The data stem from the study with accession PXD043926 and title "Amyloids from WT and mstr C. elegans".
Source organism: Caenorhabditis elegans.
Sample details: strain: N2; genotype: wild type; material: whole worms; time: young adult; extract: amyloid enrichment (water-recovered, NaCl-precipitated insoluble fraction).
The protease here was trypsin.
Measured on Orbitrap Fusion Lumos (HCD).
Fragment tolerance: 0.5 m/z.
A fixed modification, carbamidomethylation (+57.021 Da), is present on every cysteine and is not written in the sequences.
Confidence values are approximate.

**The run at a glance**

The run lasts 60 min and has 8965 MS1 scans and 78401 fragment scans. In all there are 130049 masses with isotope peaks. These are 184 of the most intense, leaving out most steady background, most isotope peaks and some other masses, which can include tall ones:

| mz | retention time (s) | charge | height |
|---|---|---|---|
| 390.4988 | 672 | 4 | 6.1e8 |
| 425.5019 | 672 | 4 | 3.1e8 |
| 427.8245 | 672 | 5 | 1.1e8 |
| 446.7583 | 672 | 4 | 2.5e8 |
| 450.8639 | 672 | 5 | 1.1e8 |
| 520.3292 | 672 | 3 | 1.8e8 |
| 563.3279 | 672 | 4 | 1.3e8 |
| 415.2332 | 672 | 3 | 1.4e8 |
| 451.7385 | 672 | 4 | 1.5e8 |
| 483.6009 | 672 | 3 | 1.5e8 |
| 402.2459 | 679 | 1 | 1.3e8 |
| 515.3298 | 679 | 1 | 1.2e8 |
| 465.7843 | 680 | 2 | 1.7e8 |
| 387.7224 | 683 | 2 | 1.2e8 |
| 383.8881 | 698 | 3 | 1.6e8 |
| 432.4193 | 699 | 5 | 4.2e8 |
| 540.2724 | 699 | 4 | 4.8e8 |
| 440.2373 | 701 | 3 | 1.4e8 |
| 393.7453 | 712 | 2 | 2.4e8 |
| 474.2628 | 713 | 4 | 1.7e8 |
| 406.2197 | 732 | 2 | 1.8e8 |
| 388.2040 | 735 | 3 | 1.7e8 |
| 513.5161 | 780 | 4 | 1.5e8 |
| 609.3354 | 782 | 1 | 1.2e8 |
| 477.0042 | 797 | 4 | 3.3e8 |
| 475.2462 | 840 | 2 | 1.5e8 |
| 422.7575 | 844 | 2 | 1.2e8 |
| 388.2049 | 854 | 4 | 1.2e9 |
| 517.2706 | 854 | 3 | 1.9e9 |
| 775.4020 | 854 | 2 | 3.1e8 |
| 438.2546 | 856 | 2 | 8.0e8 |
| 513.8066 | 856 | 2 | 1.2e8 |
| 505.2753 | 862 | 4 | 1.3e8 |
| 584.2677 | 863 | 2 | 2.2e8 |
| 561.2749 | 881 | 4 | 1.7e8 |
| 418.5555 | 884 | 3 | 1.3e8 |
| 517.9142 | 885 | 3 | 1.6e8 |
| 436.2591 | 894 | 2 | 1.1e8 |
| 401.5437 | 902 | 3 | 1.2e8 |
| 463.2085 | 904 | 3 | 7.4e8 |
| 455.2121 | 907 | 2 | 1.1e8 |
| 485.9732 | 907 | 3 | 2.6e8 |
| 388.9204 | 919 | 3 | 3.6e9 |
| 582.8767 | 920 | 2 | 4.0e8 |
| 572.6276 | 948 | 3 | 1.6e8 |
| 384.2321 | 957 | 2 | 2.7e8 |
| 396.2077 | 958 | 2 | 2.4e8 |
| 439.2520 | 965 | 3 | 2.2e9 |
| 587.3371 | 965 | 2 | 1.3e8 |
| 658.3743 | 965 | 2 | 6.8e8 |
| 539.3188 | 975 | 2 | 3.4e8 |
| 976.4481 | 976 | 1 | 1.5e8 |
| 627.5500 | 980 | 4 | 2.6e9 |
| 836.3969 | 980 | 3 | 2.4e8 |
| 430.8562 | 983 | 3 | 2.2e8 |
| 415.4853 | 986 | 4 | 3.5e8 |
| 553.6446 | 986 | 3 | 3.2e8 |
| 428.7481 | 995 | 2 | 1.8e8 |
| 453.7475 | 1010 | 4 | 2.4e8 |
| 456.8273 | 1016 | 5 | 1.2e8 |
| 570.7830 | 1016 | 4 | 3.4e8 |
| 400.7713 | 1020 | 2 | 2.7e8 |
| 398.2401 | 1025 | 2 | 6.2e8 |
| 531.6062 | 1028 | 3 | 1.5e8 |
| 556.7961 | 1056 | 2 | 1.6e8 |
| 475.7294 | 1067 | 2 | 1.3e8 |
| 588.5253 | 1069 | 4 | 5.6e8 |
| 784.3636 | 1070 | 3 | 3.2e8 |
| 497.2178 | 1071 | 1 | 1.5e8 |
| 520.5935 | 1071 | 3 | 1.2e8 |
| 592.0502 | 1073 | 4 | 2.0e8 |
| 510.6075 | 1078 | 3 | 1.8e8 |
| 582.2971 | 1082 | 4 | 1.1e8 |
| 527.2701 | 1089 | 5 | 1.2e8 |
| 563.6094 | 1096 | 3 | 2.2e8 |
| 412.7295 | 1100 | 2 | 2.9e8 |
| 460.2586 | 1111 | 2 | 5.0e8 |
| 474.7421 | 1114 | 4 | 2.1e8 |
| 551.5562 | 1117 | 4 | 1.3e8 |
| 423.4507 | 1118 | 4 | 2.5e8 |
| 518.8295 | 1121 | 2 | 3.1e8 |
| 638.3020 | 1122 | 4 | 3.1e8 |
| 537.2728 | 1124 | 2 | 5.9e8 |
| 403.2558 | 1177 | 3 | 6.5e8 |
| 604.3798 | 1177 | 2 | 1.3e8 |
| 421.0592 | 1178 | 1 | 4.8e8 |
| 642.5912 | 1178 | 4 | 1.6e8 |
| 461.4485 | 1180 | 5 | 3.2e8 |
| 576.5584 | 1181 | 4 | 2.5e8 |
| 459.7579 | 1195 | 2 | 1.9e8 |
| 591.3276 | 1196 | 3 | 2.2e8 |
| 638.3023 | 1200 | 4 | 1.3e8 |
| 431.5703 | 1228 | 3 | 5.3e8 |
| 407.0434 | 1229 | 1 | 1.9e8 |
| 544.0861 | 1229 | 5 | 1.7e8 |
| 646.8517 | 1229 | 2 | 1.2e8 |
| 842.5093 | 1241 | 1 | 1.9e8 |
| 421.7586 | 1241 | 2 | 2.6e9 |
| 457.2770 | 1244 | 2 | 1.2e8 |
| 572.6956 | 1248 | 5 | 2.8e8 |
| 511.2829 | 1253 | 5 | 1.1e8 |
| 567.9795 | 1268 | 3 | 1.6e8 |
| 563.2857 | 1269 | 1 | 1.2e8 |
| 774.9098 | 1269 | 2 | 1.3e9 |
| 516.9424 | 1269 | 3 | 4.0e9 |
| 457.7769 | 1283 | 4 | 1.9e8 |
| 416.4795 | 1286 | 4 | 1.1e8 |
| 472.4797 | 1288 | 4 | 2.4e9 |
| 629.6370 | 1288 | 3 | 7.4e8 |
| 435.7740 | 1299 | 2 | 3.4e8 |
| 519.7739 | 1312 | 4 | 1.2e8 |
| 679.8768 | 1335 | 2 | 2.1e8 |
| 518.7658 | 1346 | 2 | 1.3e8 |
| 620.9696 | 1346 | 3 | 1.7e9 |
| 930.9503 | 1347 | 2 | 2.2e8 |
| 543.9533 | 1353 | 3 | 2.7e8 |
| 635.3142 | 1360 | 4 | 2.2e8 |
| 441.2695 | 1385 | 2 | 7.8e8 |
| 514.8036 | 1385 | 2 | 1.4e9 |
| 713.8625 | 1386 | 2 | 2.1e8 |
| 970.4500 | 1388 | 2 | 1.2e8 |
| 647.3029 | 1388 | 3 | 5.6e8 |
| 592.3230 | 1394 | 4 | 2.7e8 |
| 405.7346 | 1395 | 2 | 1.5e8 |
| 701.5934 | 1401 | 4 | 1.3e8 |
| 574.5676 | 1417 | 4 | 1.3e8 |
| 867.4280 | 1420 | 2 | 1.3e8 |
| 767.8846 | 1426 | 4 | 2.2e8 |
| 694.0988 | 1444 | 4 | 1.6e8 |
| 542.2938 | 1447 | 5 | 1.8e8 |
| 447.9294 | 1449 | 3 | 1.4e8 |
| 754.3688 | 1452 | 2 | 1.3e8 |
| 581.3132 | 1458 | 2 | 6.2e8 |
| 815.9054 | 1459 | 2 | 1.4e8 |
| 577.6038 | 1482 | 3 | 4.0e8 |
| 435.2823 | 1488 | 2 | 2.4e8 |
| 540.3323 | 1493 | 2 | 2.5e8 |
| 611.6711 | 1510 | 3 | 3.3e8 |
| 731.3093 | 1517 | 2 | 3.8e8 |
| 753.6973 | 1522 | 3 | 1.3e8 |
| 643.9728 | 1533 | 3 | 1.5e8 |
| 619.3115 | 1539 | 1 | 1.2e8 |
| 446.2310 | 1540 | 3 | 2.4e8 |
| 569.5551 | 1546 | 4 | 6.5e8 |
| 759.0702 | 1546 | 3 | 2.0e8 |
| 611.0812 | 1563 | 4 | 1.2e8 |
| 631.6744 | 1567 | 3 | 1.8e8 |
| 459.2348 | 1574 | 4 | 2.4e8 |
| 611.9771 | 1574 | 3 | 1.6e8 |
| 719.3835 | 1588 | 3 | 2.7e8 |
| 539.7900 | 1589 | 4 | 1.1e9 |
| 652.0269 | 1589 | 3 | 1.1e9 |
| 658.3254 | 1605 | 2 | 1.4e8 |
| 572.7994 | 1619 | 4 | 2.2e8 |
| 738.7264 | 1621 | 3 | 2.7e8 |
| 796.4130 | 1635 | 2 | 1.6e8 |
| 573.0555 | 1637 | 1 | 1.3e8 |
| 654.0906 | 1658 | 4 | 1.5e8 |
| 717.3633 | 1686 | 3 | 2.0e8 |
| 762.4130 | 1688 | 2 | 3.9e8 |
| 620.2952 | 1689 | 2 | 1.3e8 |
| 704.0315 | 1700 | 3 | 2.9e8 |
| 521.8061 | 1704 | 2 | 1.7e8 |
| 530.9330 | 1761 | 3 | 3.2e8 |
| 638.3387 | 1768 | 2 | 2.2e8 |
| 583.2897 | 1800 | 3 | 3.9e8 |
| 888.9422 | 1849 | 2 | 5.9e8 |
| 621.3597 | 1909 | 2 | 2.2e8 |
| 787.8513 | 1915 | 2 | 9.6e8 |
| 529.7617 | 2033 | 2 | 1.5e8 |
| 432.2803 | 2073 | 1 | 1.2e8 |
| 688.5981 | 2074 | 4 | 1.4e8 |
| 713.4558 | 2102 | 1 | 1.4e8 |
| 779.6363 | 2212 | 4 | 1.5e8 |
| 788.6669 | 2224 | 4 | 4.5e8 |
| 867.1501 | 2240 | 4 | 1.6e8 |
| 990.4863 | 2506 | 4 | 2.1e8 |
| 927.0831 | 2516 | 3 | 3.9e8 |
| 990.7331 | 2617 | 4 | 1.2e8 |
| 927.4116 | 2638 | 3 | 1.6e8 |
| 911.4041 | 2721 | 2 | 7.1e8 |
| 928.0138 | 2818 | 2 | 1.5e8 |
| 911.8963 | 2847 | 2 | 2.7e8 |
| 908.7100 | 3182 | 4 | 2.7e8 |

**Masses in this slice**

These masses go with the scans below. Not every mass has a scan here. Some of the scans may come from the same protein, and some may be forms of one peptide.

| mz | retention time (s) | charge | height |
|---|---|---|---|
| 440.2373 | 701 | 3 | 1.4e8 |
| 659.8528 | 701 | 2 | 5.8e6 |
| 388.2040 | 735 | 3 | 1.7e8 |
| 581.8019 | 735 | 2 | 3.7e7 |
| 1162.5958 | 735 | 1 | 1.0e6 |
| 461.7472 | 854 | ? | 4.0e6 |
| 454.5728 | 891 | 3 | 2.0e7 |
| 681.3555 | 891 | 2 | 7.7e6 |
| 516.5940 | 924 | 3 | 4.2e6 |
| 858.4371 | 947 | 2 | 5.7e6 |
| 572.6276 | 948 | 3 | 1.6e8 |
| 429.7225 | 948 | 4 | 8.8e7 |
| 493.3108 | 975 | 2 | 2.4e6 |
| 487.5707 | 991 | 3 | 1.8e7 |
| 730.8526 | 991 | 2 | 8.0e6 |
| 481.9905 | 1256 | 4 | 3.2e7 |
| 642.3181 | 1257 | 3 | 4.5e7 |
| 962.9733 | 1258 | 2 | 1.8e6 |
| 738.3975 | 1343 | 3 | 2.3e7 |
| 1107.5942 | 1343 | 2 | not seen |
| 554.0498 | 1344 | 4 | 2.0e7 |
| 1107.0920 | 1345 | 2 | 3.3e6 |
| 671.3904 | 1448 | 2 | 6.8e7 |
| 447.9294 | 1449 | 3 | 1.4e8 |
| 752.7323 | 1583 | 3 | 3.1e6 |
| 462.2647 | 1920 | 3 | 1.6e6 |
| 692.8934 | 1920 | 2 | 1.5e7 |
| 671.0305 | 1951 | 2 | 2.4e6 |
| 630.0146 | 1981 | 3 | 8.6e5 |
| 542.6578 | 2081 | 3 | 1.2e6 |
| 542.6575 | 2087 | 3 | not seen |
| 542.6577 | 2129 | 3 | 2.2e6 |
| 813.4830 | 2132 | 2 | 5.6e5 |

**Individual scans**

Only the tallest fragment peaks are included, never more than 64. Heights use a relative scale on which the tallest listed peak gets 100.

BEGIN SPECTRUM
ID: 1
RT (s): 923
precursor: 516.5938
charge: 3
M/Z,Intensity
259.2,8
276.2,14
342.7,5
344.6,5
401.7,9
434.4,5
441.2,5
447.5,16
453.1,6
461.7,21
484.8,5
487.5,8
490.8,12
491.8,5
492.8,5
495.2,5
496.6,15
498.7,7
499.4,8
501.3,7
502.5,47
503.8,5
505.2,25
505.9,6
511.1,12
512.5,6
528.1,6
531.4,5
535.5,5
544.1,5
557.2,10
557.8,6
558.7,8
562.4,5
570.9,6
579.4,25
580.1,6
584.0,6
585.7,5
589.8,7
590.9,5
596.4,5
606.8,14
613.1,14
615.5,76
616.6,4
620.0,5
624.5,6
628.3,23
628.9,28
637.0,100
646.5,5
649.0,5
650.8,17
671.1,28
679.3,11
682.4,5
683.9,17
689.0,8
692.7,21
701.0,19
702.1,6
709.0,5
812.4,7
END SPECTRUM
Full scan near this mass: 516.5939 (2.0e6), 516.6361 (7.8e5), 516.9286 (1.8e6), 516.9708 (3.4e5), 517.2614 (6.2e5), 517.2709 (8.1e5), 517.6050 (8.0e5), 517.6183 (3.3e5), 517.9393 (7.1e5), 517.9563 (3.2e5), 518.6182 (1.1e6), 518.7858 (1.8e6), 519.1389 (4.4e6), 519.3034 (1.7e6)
Call: FQDANK[+43.0058]NLGRADR (fairly high)
Peak labels: 276.2 = b2; 401.7 = y7++; 557.2 = y5-NH3; 579.4 = y10++; 637.0 = y11++; 701.0 = y12++

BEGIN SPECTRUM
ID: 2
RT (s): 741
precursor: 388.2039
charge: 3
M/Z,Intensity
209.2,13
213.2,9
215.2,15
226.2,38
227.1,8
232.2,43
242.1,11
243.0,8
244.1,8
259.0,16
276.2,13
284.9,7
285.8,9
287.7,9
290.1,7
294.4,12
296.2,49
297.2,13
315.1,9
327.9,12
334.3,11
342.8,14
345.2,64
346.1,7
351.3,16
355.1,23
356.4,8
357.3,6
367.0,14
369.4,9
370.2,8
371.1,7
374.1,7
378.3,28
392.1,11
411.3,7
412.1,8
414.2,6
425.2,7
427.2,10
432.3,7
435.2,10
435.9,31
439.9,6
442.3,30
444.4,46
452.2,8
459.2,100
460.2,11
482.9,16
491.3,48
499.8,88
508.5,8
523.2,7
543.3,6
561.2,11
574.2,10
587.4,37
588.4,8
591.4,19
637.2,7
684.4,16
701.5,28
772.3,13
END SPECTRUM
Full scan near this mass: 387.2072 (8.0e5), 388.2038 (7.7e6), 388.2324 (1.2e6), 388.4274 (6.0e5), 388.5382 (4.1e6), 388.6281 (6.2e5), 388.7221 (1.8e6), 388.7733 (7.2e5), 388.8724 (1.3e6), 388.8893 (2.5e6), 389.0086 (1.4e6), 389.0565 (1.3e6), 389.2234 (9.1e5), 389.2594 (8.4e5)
Against scan 1, the neutral mass is about 385.17 Da lighter. Recurring here: that scan's b2. Shifted by that mass, divided by the ion's charge: scan 1's y11++ to 444.4 (y8++ here), y12++ to 508.5 (y9++ here).
Call: FQDANKNLGR (high)
Peak labels: 215.2 = y2-NH3; 232.2 = y2; 276.2 = b2; 294.4 = y5++; 345.2 = y3; 351.3 = y6++; 374.1 = b3-NH3; 442.3 = y4-NH3; 444.4 = y8++; 459.2 = y4; 460.2 = y4 isotope; 508.5 = y9++; 587.4 = y5; 588.4 = y5 isotope; 684.4 = y6-NH3; 701.5 = y6

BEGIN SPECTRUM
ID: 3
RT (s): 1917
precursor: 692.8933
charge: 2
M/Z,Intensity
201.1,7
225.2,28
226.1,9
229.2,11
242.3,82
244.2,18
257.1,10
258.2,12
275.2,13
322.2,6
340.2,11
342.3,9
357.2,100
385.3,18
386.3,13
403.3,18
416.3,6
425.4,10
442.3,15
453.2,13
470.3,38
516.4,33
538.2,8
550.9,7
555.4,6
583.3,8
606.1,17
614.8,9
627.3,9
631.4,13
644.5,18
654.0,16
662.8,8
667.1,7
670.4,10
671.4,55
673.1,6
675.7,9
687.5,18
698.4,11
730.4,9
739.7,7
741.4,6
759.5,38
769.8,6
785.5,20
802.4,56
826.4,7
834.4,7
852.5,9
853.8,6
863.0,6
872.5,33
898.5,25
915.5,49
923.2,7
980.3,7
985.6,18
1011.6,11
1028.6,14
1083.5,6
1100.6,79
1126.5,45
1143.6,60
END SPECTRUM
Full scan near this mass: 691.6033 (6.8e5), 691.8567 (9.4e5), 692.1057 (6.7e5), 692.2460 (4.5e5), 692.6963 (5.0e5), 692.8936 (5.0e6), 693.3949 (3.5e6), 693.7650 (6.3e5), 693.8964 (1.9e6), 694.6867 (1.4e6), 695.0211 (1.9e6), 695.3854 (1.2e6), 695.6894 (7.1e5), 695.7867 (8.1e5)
Call: LQDLIDK[+43.0058]LQQK (fairly high)
Peak labels: 225.2 = b2-NH3; 242.3 = b2; 257.1 = y2-H2O; 258.2 = y2-NH3; 275.2 = y2; 340.2 = b3-NH3; 357.2 = b3; 385.3 = y3-H2O; 403.3 = y3; 442.3 = a4; 453.2 = b4-NH3; 470.3 = b4; 516.4 = y4; 555.4 = a5; 583.3 = b5; 670.4 = a6 or y5-NH3; 687.5 = y5; 698.4 = b6; 785.5 = y6-NH3; 802.4 = y6; 852.5 = b7-NH3; 898.5 = y7-NH3; 915.5 = y7; 1011.6 = y8-NH3; 1028.6 = y8; 1143.6 = y9

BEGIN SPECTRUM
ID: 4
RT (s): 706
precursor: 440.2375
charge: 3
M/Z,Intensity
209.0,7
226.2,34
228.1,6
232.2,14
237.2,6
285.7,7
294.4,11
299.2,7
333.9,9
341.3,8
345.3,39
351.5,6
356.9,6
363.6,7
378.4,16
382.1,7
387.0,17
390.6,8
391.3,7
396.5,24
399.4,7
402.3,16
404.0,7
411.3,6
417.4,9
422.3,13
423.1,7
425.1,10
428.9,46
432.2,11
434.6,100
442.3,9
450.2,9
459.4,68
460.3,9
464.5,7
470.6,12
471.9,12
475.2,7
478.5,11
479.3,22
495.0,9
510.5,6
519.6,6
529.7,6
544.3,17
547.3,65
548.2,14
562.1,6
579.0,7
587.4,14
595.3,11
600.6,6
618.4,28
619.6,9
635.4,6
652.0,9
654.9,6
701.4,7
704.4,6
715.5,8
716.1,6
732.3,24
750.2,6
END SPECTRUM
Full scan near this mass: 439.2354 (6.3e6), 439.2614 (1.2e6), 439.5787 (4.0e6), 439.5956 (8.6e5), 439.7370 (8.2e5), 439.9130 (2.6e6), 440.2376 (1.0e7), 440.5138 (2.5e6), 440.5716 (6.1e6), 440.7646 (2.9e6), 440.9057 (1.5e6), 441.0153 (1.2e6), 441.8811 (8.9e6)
Relative to scan 2, the neutral mass is about 156.10 Da heavier. Shared peaks include that scan's y2, y3, y4, y5, y5++ and y6.
Call: RFQDANKNLGR (high)
Peak labels: 232.2 = y2; 294.4 = y5++; 345.3 = y3; 387.0 = y7++; 434.6 = parent-H2O+++; 442.3 = y4-NH3; 459.4 = y4; 460.3 = y4 isotope; 544.3 = b9++; 547.3 = b4; 548.2 = b4 isotope; 587.4 = y5; 618.4 = b5; 619.6 = b5 isotope; 701.4 = y6; 732.3 = b6

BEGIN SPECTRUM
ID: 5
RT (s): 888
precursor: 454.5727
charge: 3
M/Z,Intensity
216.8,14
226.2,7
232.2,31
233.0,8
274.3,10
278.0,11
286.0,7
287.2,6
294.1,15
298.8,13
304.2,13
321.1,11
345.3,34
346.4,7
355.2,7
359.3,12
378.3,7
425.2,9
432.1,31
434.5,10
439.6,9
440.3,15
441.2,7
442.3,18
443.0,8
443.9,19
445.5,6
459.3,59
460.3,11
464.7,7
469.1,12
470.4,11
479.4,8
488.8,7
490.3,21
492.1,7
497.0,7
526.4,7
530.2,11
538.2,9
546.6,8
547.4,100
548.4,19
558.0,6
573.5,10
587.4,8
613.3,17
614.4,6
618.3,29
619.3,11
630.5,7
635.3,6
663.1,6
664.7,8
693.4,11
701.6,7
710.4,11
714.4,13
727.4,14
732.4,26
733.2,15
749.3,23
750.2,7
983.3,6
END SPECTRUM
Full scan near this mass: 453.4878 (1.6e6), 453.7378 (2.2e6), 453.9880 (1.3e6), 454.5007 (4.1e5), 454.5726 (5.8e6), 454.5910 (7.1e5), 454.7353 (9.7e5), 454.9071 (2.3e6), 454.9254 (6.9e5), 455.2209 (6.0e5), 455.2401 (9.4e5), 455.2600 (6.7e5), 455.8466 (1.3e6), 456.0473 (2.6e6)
Relative to scan 4, this peptide measures about 43.01 Da heavier. The peaks in common include scan 4's b4, b5, b6, y2, y3 and y4. Shifted by that mass: that scan's y5 to 630.5.
Call: RFQDANK[+43.0058]NLGR (fairly high)
Peak labels: 216.8 = b3++; 232.2 = y2; 274.3 = b4++; 304.2 = b2; 345.3 = y3; 432.1 = b3; 442.3 = y4-NH3; 459.3 = y4; 460.3 = y4 isotope; 530.2 = b4-NH3 or y9++; 547.4 = b4; 548.4 = b4 isotope; 613.3 = y5-NH3; 614.4 = y5-NH3 isotope; 618.3 = b5; 619.3 = b5 isotope; 630.5 = y5; 727.4 = y6-NH3; 732.4 = b6; 733.2 = b6 isotope

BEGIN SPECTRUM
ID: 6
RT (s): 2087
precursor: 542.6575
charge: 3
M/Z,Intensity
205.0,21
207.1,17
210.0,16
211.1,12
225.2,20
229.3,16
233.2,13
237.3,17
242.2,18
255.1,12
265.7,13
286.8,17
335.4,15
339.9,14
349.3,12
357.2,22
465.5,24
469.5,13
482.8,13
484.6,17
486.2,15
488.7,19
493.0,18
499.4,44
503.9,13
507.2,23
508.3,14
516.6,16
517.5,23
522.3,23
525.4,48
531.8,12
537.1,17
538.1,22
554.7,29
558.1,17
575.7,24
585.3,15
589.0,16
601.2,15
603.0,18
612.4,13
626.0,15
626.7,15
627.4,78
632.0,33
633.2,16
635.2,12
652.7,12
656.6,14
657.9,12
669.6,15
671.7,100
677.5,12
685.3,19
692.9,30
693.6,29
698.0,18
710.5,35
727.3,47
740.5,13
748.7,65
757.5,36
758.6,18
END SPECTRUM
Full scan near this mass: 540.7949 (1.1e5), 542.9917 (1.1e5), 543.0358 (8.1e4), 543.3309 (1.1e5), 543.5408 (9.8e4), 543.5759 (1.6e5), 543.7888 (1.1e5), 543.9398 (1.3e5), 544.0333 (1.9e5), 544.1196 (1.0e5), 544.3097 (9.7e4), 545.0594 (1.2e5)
Compared with scan 3, the neutral mass is about 241.18 Da heavier. Recurring here: scan 3's b2 and b3. Shifted by that mass: that scan's y4 to 757.5 (y6 here).
Call: LQDLIDK[+43.0058]LQQKLK (fairly high)
Peak labels: 242.2 = b2; 357.2 = b3; 522.3 = y8++; 692.9 = y11++; 740.5 = b12++ or y6-NH3; 757.5 = y6; 758.6 = y6 isotope

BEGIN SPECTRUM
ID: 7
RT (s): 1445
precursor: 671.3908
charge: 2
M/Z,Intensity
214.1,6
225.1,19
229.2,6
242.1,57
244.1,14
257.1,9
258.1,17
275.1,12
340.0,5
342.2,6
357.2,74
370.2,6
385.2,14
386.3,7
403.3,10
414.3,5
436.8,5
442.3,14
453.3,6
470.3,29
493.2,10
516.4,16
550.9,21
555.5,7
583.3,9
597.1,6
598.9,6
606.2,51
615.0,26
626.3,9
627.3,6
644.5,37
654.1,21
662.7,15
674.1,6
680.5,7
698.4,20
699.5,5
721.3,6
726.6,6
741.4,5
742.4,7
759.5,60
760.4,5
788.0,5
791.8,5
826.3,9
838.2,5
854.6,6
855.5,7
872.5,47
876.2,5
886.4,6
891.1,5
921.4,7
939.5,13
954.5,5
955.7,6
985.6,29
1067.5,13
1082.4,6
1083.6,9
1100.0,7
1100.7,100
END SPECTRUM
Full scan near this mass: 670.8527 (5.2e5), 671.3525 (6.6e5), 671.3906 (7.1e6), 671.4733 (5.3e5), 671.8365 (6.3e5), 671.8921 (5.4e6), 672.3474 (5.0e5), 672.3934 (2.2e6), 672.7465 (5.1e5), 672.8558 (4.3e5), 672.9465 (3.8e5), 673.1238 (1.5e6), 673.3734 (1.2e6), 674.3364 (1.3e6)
Against scan 3, this peptide measures about 43.00 Da lighter. The peaks in common include that scan's b2, b3, b4, b5, b6, y2, y3 and y4. Shifted by that mass: that scan's y5 to 644.5, y6 to 759.5, y7 to 872.5, y8 to 985.6, y9 to 1100.7.
Call: LQDLIDKLQQK (high)
Peak labels: 214.1 = a2; 225.1 = b2-NH3; 242.1 = b2; 257.1 = y2-H2O; 258.1 = y2-NH3; 275.1 = y2; 357.2 = b3; 385.2 = y3-H2O; 403.3 = y3; 436.8 = y7++; 442.3 = a4; 453.3 = b4-NH3; 470.3 = b4; 516.4 = y4; 550.9 = y9++; 583.3 = b5; 615.0 = y10++; 644.5 = y5; 662.7 = parent-H2O++; 680.5 = b6-H2O; 698.4 = b6; 699.5 = b6 isotope; 741.4 = y6-H2O; 742.4 = y6-NH3; 759.5 = y6; 760.4 = y6 isotope; 854.6 = y7-H2O; 855.5 = y7-NH3; 872.5 = y7; 939.5 = b8; 985.6 = y8; 1067.5 = b9; 1083.6 = y9-NH3; 1100.7 = y9

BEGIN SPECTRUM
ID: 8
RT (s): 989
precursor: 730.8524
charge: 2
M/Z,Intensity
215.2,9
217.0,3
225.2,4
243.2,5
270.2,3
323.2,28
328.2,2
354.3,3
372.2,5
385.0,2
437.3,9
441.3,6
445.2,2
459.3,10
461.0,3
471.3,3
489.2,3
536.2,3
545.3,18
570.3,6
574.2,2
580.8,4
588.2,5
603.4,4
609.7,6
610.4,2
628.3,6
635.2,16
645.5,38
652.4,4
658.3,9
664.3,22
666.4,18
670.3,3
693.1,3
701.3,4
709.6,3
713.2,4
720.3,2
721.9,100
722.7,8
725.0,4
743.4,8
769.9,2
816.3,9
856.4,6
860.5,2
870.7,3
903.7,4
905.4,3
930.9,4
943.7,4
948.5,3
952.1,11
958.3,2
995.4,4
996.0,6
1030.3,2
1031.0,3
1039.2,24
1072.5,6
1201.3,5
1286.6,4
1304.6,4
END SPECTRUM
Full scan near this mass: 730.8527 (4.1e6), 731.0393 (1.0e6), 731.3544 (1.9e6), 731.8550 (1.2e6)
Call: ELESELDGEQRR (high)
Peak labels: 215.2 = a2; 225.2 = b2-H2O; 243.2 = b2; 354.3 = b3-H2O; 372.2 = b3; 437.3 = y7++; 459.3 = b4 or y3; 545.3 = y9++; 570.3 = b5-H2O; 588.2 = b5; 628.3 = y5-NH3; 645.5 = y5; 666.4 = y11++; 701.3 = b6; 721.9 = parent-H2O++; 743.4 = y6-NH3; 816.3 = b7; 1286.6 = b11

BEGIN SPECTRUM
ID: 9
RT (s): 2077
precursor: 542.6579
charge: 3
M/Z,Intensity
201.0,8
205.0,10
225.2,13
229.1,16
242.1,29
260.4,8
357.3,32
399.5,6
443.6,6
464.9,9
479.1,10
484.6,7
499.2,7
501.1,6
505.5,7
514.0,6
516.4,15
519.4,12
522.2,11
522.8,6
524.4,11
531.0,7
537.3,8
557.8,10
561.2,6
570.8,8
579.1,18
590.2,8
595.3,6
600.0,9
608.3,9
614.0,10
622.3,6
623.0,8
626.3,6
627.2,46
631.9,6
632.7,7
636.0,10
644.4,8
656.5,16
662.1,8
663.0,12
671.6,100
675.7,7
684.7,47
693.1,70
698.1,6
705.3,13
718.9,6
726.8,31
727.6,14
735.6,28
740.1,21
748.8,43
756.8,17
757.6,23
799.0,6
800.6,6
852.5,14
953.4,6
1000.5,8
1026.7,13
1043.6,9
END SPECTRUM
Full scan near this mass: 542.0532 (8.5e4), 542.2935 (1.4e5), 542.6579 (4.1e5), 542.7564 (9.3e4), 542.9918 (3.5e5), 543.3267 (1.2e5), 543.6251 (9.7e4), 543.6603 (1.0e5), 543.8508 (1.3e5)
The same precursor as scan 6 and at about the same time. Recurring here: that scan's b2, b3, y6, y8++ and y11++.
Call: LQDLIDK[+43.0058]LQQKLK (fairly high)
Peak labels: 225.2 = b2-NH3; 242.1 = b2; 260.4 = y2; 357.3 = b3; 464.9 = y7++; 516.4 = y4; 522.2 = y8++; 579.1 = y9++; 644.4 = y5; 693.1 = y11++; 757.6 = y6; 1026.7 = y8-NH3; 1043.6 = y8

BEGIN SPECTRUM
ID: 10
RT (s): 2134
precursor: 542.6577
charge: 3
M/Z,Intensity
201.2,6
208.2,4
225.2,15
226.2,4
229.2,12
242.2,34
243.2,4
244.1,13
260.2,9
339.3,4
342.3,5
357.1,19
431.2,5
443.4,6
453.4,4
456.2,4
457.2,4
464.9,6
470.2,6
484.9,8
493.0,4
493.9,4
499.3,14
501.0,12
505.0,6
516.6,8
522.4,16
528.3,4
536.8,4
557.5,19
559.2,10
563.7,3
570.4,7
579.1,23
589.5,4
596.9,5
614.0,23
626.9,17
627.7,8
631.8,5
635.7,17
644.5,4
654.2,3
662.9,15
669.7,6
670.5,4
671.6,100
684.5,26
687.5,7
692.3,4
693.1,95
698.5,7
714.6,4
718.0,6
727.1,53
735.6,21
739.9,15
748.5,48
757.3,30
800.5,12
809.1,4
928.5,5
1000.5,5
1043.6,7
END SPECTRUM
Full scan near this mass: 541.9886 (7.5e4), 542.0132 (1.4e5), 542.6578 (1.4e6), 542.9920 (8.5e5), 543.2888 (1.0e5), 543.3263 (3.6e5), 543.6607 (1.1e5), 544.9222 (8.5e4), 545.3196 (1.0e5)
The same precursor as scan 6. A modification may sit on another residue here, which would move the fragments between the two sites. The peaks in common include that scan's b3, y8++ and y11++.
Call: LQDLIDKLQQK[+43.0058]LK (medium) / LQDLIDK[+43.0058]LQQKLK (very low)
The doubt is over which residue is modified.
Peak labels for the leading candidate: 225.2 = b2-NH3; 242.2 = b2 or y2-H2O; 260.2 = y2; 357.1 = b3; 431.2 = y3; 464.9 = y7++; 522.4 = y8++; 559.2 = y4; 579.1 = y9++; 626.9 = y10-NH3++ or y10-H2O++; 635.7 = y10++; 687.5 = y5; 693.1 = y11++; 698.5 = b6; 757.3 = y12++; 800.5 = y6; 928.5 = y7; 1043.6 = y8

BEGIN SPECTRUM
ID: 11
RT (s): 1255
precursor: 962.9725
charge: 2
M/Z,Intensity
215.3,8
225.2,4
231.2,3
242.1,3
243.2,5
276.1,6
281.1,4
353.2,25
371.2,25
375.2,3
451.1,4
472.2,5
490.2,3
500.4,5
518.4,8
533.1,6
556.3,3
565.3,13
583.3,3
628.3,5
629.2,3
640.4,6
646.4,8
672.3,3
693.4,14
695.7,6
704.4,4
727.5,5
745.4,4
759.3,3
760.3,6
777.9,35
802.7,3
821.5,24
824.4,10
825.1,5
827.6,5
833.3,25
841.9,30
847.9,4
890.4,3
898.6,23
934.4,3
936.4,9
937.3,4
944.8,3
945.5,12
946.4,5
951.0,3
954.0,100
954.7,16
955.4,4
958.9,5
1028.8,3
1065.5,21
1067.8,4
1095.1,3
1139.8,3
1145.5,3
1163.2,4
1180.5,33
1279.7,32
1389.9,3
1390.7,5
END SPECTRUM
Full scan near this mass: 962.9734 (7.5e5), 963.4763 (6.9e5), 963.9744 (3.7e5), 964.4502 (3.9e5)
Call: ELQFQVDEDKKNFER (high)
Peak labels: 215.3 = a2; 225.2 = b2-H2O; 243.2 = b2; 353.2 = b3-H2O; 371.2 = b3; 451.1 = y3; 490.2 = a4; 500.4 = b4-H2O; 518.4 = b4; 565.3 = y4; 628.3 = b5-H2O; 640.4 = y10++; 646.4 = b5; 693.4 = y5; 704.4 = y11++; 727.5 = b6-H2O; 745.4 = b6; 777.9 = y12++; 821.5 = y6; 833.3 = y13-H2O++ or y13-NH3++; 841.9 = y13++; 898.6 = y14++; 936.4 = y7; 937.3 = y7 isotope; 954.0 = parent-H2O++; 1065.5 = y8; 1180.5 = y9; 1279.7 = y10; 1390.7 = y11-NH3

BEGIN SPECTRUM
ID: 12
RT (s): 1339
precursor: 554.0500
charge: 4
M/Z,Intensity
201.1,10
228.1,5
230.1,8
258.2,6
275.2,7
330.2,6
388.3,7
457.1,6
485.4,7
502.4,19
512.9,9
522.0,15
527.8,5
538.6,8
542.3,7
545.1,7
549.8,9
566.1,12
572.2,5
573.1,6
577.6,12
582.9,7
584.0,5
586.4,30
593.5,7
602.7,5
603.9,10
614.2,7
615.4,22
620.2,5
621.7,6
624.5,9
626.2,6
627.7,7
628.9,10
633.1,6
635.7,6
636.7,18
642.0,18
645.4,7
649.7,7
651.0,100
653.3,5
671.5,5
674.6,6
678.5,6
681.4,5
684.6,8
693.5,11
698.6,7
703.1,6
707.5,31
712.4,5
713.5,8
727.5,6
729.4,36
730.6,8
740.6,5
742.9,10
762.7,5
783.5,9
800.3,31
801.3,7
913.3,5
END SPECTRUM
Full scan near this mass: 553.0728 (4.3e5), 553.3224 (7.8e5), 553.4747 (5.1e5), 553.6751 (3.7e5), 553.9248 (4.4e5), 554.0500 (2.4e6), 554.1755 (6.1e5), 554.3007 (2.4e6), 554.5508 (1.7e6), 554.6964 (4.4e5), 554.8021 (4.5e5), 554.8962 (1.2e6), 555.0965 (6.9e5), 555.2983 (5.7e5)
Call: TQKKQVEEAEELANLNLQK (high)
Peak labels: 230.1 = b2; 258.2 = y2-NH3; 275.2 = y2; 330.2 = a3; 388.3 = y3; 502.4 = y4; 512.9 = b9-H2O++ or y9-H2O++; 522.0 = y9++ or b9++; 549.8 = parent-H2O++++; 577.6 = y10-H2O++ or b10-H2O++; 615.4 = y5; 642.0 = b11-H2O++; 651.0 = b11++; 707.5 = b12++; 712.4 = y6-NH3; 713.5 = b6; 729.4 = y6; 730.6 = y6 isotope; 742.9 = b13++; 783.5 = y7-NH3

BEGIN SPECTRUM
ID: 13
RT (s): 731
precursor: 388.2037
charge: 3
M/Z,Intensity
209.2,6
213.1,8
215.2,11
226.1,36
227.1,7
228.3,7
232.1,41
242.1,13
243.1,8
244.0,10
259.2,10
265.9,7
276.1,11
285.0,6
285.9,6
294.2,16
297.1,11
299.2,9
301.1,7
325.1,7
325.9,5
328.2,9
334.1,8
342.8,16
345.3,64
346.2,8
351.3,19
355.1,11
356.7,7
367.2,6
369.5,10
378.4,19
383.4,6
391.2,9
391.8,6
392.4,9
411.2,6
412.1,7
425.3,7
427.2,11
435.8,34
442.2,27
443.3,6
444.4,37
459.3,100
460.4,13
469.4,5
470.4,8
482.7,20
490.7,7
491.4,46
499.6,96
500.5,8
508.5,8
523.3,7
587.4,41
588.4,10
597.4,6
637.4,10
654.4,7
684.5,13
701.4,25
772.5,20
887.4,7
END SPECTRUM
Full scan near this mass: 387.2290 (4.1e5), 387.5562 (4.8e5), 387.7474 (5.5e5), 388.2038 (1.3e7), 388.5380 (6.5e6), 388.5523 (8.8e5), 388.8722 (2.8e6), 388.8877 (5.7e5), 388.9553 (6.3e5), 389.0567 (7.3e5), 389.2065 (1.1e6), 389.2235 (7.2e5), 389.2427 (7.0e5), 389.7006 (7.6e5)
The same precursor as scan 2 and at about the same time. Shared peaks include scan 2's y3, y4, y5, y5++, y6, y6++, y8++ and y9++.
Call: FQDANKNLGR (high)
Peak labels: 215.2 = y2-NH3; 232.1 = y2; 259.2 = b2-NH3; 276.1 = b2; 294.2 = y5++; 345.3 = y3; 351.3 = y6++; 391.2 = b3; 442.2 = y4-NH3; 443.3 = y4-NH3 isotope; 444.4 = y8++; 459.3 = y4; 460.4 = y4 isotope; 508.5 = y9++; 587.4 = y5; 588.4 = y5 isotope; 701.4 = y6; 772.5 = y7; 887.4 = y8

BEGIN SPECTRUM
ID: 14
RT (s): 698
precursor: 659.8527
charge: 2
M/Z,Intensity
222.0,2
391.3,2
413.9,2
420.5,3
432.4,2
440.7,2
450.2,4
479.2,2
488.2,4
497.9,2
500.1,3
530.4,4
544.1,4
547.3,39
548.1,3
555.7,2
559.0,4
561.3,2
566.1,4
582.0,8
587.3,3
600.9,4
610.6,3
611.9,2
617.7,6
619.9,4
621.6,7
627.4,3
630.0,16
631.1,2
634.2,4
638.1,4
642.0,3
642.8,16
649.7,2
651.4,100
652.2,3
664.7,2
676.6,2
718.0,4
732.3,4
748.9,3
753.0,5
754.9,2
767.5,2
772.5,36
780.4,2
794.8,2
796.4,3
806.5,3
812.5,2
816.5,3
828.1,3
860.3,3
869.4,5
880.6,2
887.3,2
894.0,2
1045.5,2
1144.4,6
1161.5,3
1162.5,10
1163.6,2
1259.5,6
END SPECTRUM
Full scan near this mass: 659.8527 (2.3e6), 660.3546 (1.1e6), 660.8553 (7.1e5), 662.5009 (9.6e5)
Same neutral mass as scan 4, in a different charge state and at about the same time. The peaks in common include scan 4's b4, b6 and y5.
Call: RFQDANKNLGR (high)
Peak labels: 432.4 = b3; 547.3 = b4; 587.3 = y5; 732.3 = b6; 772.5 = y7; 860.3 = b7; 869.4 = y8-H2O; 1162.5 = y10; 1163.6 = y10 isotope

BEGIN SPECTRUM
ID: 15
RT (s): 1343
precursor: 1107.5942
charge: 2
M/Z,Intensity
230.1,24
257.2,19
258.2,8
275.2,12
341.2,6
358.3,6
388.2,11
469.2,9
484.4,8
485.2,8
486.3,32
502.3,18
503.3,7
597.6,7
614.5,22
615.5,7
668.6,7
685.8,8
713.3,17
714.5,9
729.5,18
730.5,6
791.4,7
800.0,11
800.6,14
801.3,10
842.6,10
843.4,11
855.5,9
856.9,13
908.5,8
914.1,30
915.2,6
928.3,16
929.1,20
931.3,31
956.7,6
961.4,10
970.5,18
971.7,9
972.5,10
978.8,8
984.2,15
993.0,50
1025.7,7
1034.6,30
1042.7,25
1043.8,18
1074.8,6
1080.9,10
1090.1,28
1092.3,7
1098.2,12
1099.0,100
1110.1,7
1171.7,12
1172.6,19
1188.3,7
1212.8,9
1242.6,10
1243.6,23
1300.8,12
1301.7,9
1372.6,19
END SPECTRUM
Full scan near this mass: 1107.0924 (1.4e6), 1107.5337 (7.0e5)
Call: TQKKQVEEAEELAN[+0.9840]LNLQK (low) / TQKKQVEEAEELANLNLQK isolated at M+1 (low)
Either deamidation, or the instrument picked a heavier isotope.
Peak labels for the leading candidate: 230.1 = b2; 257.2 = y2-H2O; 275.2 = y2; 341.2 = b3-NH3; 358.3 = b3; 388.2 = y3; 469.2 = b4-NH3; 484.4 = y4-H2O; 486.3 = b4; 502.3 = y4; 503.3 = y4 isotope; 614.5 = b5; 713.3 = b6; 714.5 = b6 isotope; 801.3 = y7; 842.6 = b7; 914.1 = b16++; 929.1 = y16++; 970.5 = b17++; 993.0 = y17++; 1034.6 = b18++; 1042.7 = b9; 1043.8 = b9 isotope; 1099.0 = parent-H2O++; 1171.7 = b10; 1172.6 = y10; 1243.6 = y11; 1300.8 = b11; 1301.7 = b11 isotope; 1372.6 = y12

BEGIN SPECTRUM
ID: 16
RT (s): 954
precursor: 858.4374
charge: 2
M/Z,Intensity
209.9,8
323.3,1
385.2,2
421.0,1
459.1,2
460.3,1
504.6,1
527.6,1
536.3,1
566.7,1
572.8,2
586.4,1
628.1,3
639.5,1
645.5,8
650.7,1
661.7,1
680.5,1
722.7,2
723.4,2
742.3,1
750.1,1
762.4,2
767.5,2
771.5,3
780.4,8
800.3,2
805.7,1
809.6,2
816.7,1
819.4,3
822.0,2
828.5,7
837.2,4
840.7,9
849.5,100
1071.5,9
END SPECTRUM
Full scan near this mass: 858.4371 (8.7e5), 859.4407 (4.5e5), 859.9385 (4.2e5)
Call: VRELESELDGEQRR (fairly high)
Peak labels: 645.5 = y5; 771.5 = b13++; 849.5 = parent-H2O++; 1071.5 = b9

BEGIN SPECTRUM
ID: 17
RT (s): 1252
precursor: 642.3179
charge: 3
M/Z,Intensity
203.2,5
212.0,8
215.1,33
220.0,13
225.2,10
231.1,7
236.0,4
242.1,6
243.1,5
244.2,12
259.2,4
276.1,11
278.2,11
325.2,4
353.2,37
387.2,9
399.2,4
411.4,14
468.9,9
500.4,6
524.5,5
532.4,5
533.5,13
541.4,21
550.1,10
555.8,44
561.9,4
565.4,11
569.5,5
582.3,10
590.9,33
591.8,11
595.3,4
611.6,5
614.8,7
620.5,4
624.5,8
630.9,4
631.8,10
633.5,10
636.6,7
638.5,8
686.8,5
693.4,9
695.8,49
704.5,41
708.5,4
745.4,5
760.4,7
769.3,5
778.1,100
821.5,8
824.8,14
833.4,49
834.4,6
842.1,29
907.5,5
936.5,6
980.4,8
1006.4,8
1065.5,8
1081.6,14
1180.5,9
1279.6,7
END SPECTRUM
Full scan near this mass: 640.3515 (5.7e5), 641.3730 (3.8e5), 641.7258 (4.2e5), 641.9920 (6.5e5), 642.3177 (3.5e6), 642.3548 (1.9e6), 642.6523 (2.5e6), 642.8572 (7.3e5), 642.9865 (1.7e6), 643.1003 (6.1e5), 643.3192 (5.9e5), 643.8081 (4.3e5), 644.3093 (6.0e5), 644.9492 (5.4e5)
The same neutral mass as scan 11, at another charge and at about the same time. Recurring here: that scan's y6, y7, y8, y9, y10, y11++, y12++ and y13++.
Call: ELQFQVDEDKKNFER (high)
Peak labels: 215.1 = a2; 225.2 = b2-H2O; 353.2 = b3-H2O; 411.4 = y6++; 468.9 = y7++; 500.4 = b4-H2O; 533.5 = y8++; 541.4 = b13+++; 555.8 = y13-H2O+++; 565.4 = y4; 582.3 = y9-NH3++ or y9-H2O++; 590.9 = y9++; 636.6 = parent-H2O+++; 693.4 = y5; 704.5 = y11++; 745.4 = b6; 778.1 = y12++; 821.5 = y6; 842.1 = y13++; 936.5 = y7; 1065.5 = y8; 1180.5 = y9; 1279.6 = y10

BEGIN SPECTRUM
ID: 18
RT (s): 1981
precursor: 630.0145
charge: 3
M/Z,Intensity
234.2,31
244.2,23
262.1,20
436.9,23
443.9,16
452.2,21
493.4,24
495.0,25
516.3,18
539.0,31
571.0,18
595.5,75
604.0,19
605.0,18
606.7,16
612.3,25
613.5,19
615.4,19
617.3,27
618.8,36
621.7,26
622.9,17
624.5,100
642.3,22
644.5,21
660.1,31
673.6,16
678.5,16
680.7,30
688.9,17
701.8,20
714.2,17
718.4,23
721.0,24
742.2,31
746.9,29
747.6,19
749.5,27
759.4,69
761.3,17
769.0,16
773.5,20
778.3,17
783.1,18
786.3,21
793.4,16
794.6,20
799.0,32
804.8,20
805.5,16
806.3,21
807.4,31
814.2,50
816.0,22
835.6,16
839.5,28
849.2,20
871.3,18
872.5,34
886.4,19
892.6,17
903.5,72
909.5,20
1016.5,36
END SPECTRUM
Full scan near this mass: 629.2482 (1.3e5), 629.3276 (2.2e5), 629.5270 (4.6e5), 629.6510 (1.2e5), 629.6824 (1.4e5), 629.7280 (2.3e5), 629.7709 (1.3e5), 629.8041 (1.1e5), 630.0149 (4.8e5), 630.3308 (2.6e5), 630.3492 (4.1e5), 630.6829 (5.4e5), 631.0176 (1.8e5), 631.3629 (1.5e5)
Against scan 7, the neutral mass is about 546.25 Da heavier. Shared peaks include scan 7's y4, y5, y6, y7 and y7++. Shifted by that mass: scan 7's b3 to 903.5 (b7 here), b4 to 1016.5 (b8 here).
Call: NFERLQDLIDKLQQK (high)
Peak labels: 234.2 = a2; 262.1 = b2; 436.9 = y7++; 452.2 = b7++; 493.4 = y8++; 516.3 = y4; 642.3 = b5-H2O; 644.5 = y5; 749.5 = y12++; 759.4 = y6; 807.4 = b13++; 814.2 = y13++; 872.5 = y7; 903.5 = b7; 1016.5 = b8

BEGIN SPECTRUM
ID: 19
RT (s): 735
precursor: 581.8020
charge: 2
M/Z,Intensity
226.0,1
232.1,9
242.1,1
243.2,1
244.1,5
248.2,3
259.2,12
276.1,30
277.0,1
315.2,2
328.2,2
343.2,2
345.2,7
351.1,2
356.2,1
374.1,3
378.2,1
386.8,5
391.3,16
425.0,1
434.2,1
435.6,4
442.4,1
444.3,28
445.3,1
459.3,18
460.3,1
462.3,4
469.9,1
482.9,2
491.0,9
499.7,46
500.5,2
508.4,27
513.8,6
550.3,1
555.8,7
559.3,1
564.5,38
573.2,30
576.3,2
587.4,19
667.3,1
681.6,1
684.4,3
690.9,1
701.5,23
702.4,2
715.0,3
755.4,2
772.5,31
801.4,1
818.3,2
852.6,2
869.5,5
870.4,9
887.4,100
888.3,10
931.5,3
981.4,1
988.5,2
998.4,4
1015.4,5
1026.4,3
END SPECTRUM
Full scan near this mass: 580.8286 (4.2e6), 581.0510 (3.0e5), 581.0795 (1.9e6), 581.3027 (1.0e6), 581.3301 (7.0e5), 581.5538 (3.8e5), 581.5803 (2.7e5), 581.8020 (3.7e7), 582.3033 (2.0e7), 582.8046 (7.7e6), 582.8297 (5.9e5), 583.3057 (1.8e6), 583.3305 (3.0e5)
The same neutral mass as scan 13, at another charge and at about the same time. The peaks in common include scan 13's y3, y4, y5, y6, y6++, y7, y8 and y9++.
Call: FQDANKNLGR (high)
Peak labels: 232.1 = y2; 248.2 = a2; 259.2 = b2-NH3; 276.1 = b2; 328.2 = y3-NH3; 345.2 = y3; 351.1 = y6++; 374.1 = b3-NH3; 386.8 = y7++; 391.3 = b3; 444.3 = y8++ or b4-H2O; 459.3 = y4; 460.3 = y4 isotope; 462.3 = b4; 508.4 = y9++; 573.2 = parent-H2O++; 576.3 = b5; 587.4 = y5; 684.4 = y6-NH3; 701.5 = y6; 702.4 = y6 isotope; 755.4 = y7-NH3; 772.5 = y7; 869.5 = y8-H2O; 870.4 = y8-NH3; 887.4 = y8; 888.3 = y8 isotope; 931.5 = b8; 1015.4 = y9

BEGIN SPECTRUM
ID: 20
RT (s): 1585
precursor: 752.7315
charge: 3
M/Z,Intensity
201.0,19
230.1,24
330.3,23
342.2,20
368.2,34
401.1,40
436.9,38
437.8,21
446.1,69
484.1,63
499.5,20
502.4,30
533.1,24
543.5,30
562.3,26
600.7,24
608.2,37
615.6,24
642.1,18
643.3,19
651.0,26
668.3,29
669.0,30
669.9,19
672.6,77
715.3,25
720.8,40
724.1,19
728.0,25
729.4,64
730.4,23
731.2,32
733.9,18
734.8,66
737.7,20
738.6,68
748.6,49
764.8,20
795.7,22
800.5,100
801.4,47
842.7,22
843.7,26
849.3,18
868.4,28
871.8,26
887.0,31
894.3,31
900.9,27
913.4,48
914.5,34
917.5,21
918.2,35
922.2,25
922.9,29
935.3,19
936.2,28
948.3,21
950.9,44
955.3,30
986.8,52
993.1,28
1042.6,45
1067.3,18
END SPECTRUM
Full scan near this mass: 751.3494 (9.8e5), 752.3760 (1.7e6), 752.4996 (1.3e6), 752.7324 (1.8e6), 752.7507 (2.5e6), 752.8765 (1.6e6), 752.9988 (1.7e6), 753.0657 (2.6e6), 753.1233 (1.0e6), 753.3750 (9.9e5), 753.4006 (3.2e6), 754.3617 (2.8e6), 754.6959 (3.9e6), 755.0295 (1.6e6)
Against scan 12, the neutral mass is about 43.00 Da heavier. The peaks in common include scan 12's b2, y4 and y6. Moved by the same mass, divided by the ion's charge: that scan's b11++ to 672.6, b13++ to 764.8.
Call: TQK[+43.0058]KQVEEAEELANLNLQK (low) / TQKK[+43.0058]QVEEAEELANLNLQK (very low)
The doubt is over which residue is modified.
Peak labels for the leading candidate: 201.0 = b3++; 230.1 = b2; 401.1 = b3; 502.4 = y4; 543.5 = b9++; 608.2 = b10++; 672.6 = b11++; 729.4 = y6; 730.4 = y6 isotope; 764.8 = b13++; 800.5 = y7 or y14++; 868.4 = b7-NH3; 913.4 = y8; 914.5 = y8 isotope; 935.3 = b16++; 1042.6 = y9

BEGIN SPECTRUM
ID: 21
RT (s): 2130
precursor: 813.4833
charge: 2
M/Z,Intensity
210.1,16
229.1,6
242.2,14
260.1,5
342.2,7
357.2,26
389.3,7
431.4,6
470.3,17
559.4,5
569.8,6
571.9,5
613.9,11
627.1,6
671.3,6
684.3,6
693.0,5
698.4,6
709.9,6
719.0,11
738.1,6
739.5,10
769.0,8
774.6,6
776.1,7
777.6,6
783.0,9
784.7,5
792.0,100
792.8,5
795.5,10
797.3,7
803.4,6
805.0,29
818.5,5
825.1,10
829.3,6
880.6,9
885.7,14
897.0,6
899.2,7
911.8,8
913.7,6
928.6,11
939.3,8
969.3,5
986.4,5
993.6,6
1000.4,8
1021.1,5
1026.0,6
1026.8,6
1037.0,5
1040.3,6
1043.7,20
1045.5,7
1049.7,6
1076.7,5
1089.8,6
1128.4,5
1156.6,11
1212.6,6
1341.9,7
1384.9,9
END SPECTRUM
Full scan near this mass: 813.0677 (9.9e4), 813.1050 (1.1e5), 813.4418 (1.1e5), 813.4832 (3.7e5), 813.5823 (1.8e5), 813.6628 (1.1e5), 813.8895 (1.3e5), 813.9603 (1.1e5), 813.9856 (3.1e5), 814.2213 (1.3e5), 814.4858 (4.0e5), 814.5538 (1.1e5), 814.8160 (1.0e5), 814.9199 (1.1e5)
The same neutral mass as scan 9, in a different charge state. A modification may sit on another residue here, which would move the fragments between the two sites. The peaks in common include that scan's b2, b3, y8 and y11++.
Call: LQDLIDKLQQK[+43.0058]LK (fairly high)
Peak labels: 242.2 = b2; 357.2 = b3; 431.4 = y3; 470.3 = b4; 559.4 = y4; 693.0 = y11++; 698.4 = b6; 928.6 = y7; 1043.7 = y8; 1049.7 = b9-H2O; 1156.6 = y9; 1384.9 = y11

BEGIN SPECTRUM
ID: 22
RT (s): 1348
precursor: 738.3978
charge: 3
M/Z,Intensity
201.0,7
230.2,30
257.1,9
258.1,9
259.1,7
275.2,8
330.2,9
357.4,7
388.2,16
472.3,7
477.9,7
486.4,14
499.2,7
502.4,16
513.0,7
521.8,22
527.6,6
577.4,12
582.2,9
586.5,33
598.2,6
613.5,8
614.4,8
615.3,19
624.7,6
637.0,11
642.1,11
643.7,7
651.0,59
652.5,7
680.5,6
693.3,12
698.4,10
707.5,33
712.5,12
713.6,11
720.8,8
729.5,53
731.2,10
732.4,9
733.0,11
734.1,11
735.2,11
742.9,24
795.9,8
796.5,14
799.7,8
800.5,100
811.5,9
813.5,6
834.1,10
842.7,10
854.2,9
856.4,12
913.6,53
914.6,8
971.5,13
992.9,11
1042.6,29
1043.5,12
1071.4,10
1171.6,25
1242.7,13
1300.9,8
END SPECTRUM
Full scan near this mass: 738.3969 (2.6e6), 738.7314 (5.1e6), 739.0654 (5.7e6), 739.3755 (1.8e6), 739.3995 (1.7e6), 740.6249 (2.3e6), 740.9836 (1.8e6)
Same neutral mass as scan 12, in a different charge state and at about the same time. Shared peaks include scan 12's b11++, b12++, b13++, y2, y3, y4, y5 and y6.
Call: TQKKQVEEAEELANLNLQK (high)
Peak labels: 230.2 = b2; 257.1 = y2-H2O; 258.1 = y2-NH3; 275.2 = y2; 330.2 = a3; 357.4 = b6++; 388.2 = y3; 486.4 = b8++ or b4; 502.4 = y4; 521.8 = b9++ or y9++; 577.4 = b10-H2O++ or y10-H2O++; 586.5 = y10++ or b10++; 614.4 = b5; 615.3 = y5; 651.0 = b11++; 698.4 = b12-H2O++; 707.5 = b12++; 729.5 = y6; 742.9 = b13++; 800.5 = y7; 856.4 = b15++; 913.6 = y8; 914.6 = y8 isotope; 971.5 = b8; 992.9 = y17++; 1042.6 = b9 or y9; 1171.6 = y10 or b10; 1242.7 = y11

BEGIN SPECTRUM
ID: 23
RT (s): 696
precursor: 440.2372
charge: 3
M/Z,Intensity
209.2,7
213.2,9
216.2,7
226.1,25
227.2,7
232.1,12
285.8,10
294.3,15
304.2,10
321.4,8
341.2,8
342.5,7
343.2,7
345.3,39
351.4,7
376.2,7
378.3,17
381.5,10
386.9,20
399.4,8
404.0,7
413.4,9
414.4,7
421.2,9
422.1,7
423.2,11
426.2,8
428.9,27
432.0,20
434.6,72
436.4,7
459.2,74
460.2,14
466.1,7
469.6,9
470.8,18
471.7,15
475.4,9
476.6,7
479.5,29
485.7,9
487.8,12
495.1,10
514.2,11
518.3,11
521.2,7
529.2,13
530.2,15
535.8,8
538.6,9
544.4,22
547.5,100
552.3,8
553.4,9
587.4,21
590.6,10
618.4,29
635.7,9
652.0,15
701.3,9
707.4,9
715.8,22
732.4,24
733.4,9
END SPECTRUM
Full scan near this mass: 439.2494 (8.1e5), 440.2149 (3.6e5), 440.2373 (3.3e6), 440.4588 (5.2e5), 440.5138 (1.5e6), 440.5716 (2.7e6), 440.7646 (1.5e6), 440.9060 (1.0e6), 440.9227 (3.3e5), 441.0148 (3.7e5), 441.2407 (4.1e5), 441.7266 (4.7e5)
Same precursor as scan 4 and at about the same time. Shared peaks include that scan's b9++, y2, y3, y4, y5, y5++, y6 and y7++.
Call: RFQDANKNLGR (high)
Peak labels: 232.1 = y2; 294.3 = y5++; 304.2 = b2; 345.3 = y3; 351.4 = y6++; 386.9 = y7++; 434.6 = parent-H2O+++; 459.2 = y4; 460.2 = y4 isotope; 487.8 = b8++; 544.4 = b9++; 547.5 = b4; 587.4 = y5; 618.4 = b5; 701.3 = y6; 732.4 = b6; 733.4 = b6 isotope

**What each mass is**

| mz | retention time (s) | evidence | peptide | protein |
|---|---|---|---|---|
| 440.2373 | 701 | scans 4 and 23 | RFQDANKNLGR | unc-54 |
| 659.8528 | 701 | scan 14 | RFQDANKNLGR | unc-54 |
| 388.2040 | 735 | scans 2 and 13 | FQDANKNLGR | unc-54 |
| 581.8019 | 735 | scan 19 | FQDANKNLGR | unc-54 |
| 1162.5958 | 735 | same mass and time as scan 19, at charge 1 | FQDANKNLGR | unc-54 |
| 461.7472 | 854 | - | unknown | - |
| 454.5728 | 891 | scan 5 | RFQDANK[+43.0058]NLGR | unc-54 |
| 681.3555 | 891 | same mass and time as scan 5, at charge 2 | RFQDANK[+43.0058]NLGR | unc-54 |
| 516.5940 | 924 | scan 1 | FQDANK[+43.0058]NLGRADR | unc-54 |
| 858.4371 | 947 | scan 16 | VRELESELDGEQRR | unc-54 |
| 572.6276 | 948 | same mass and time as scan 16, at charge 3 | VRELESELDGEQRR | unc-54 |
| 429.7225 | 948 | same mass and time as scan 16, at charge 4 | VRELESELDGEQRR | unc-54 |
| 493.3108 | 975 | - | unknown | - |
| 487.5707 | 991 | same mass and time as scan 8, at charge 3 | ELESELDGEQRR | unc-54 |
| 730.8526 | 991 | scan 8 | ELESELDGEQRR | unc-54 |
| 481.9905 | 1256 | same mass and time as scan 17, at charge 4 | ELQFQVDEDKKNFER | unc-54 |
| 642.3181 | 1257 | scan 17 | ELQFQVDEDKKNFER | unc-54 |
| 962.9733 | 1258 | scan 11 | ELQFQVDEDKKNFER | unc-54 |
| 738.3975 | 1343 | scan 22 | TQKKQVEEAEELANLNLQK | unc-54 |
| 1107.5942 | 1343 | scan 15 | TQKKQVEEAEELAN[+0.9840]LNLQK (uncertain) | unc-54 |
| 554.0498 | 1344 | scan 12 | TQKKQVEEAEELANLNLQK | unc-54 |
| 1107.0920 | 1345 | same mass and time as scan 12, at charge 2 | TQKKQVEEAEELANLNLQK | unc-54 |
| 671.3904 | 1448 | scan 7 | LQDLIDKLQQK | unc-54 |
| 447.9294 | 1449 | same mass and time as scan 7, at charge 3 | LQDLIDKLQQK | unc-54 |
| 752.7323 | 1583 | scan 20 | TQK[+43.0058]KQVEEAEELANLNLQK (uncertain) | unc-54, if the peptide is right |
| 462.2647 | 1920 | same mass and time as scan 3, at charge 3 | LQDLIDK[+43.0058]LQQK | unc-54 |
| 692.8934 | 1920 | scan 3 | LQDLIDK[+43.0058]LQQK | unc-54 |
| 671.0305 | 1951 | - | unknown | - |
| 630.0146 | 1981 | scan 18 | NFERLQDLIDKLQQK | unc-54 |
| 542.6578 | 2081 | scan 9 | LQDLIDK[+43.0058]LQQKLK | unc-54 |
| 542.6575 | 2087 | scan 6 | LQDLIDK[+43.0058]LQQKLK | unc-54 |
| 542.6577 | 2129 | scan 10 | LQDLIDKLQQK[+43.0058]LK (site uncertain) | unc-54 |
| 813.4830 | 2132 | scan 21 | LQDLIDKLQQK[+43.0058]LK | unc-54 |

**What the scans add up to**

- Scans 1, 2, 3, 4, 5, 6, 7, 8, 9, 10, 11, 12, 13, 14, 15, 16, 17, 18, 19, 21, 22 and 23: 10 peptides of Myosin-4 (unc-54, P02566). These scans cover residues 1828-1854 and 1858-1904 of its 1963 residues. Scan 20 may belong here too.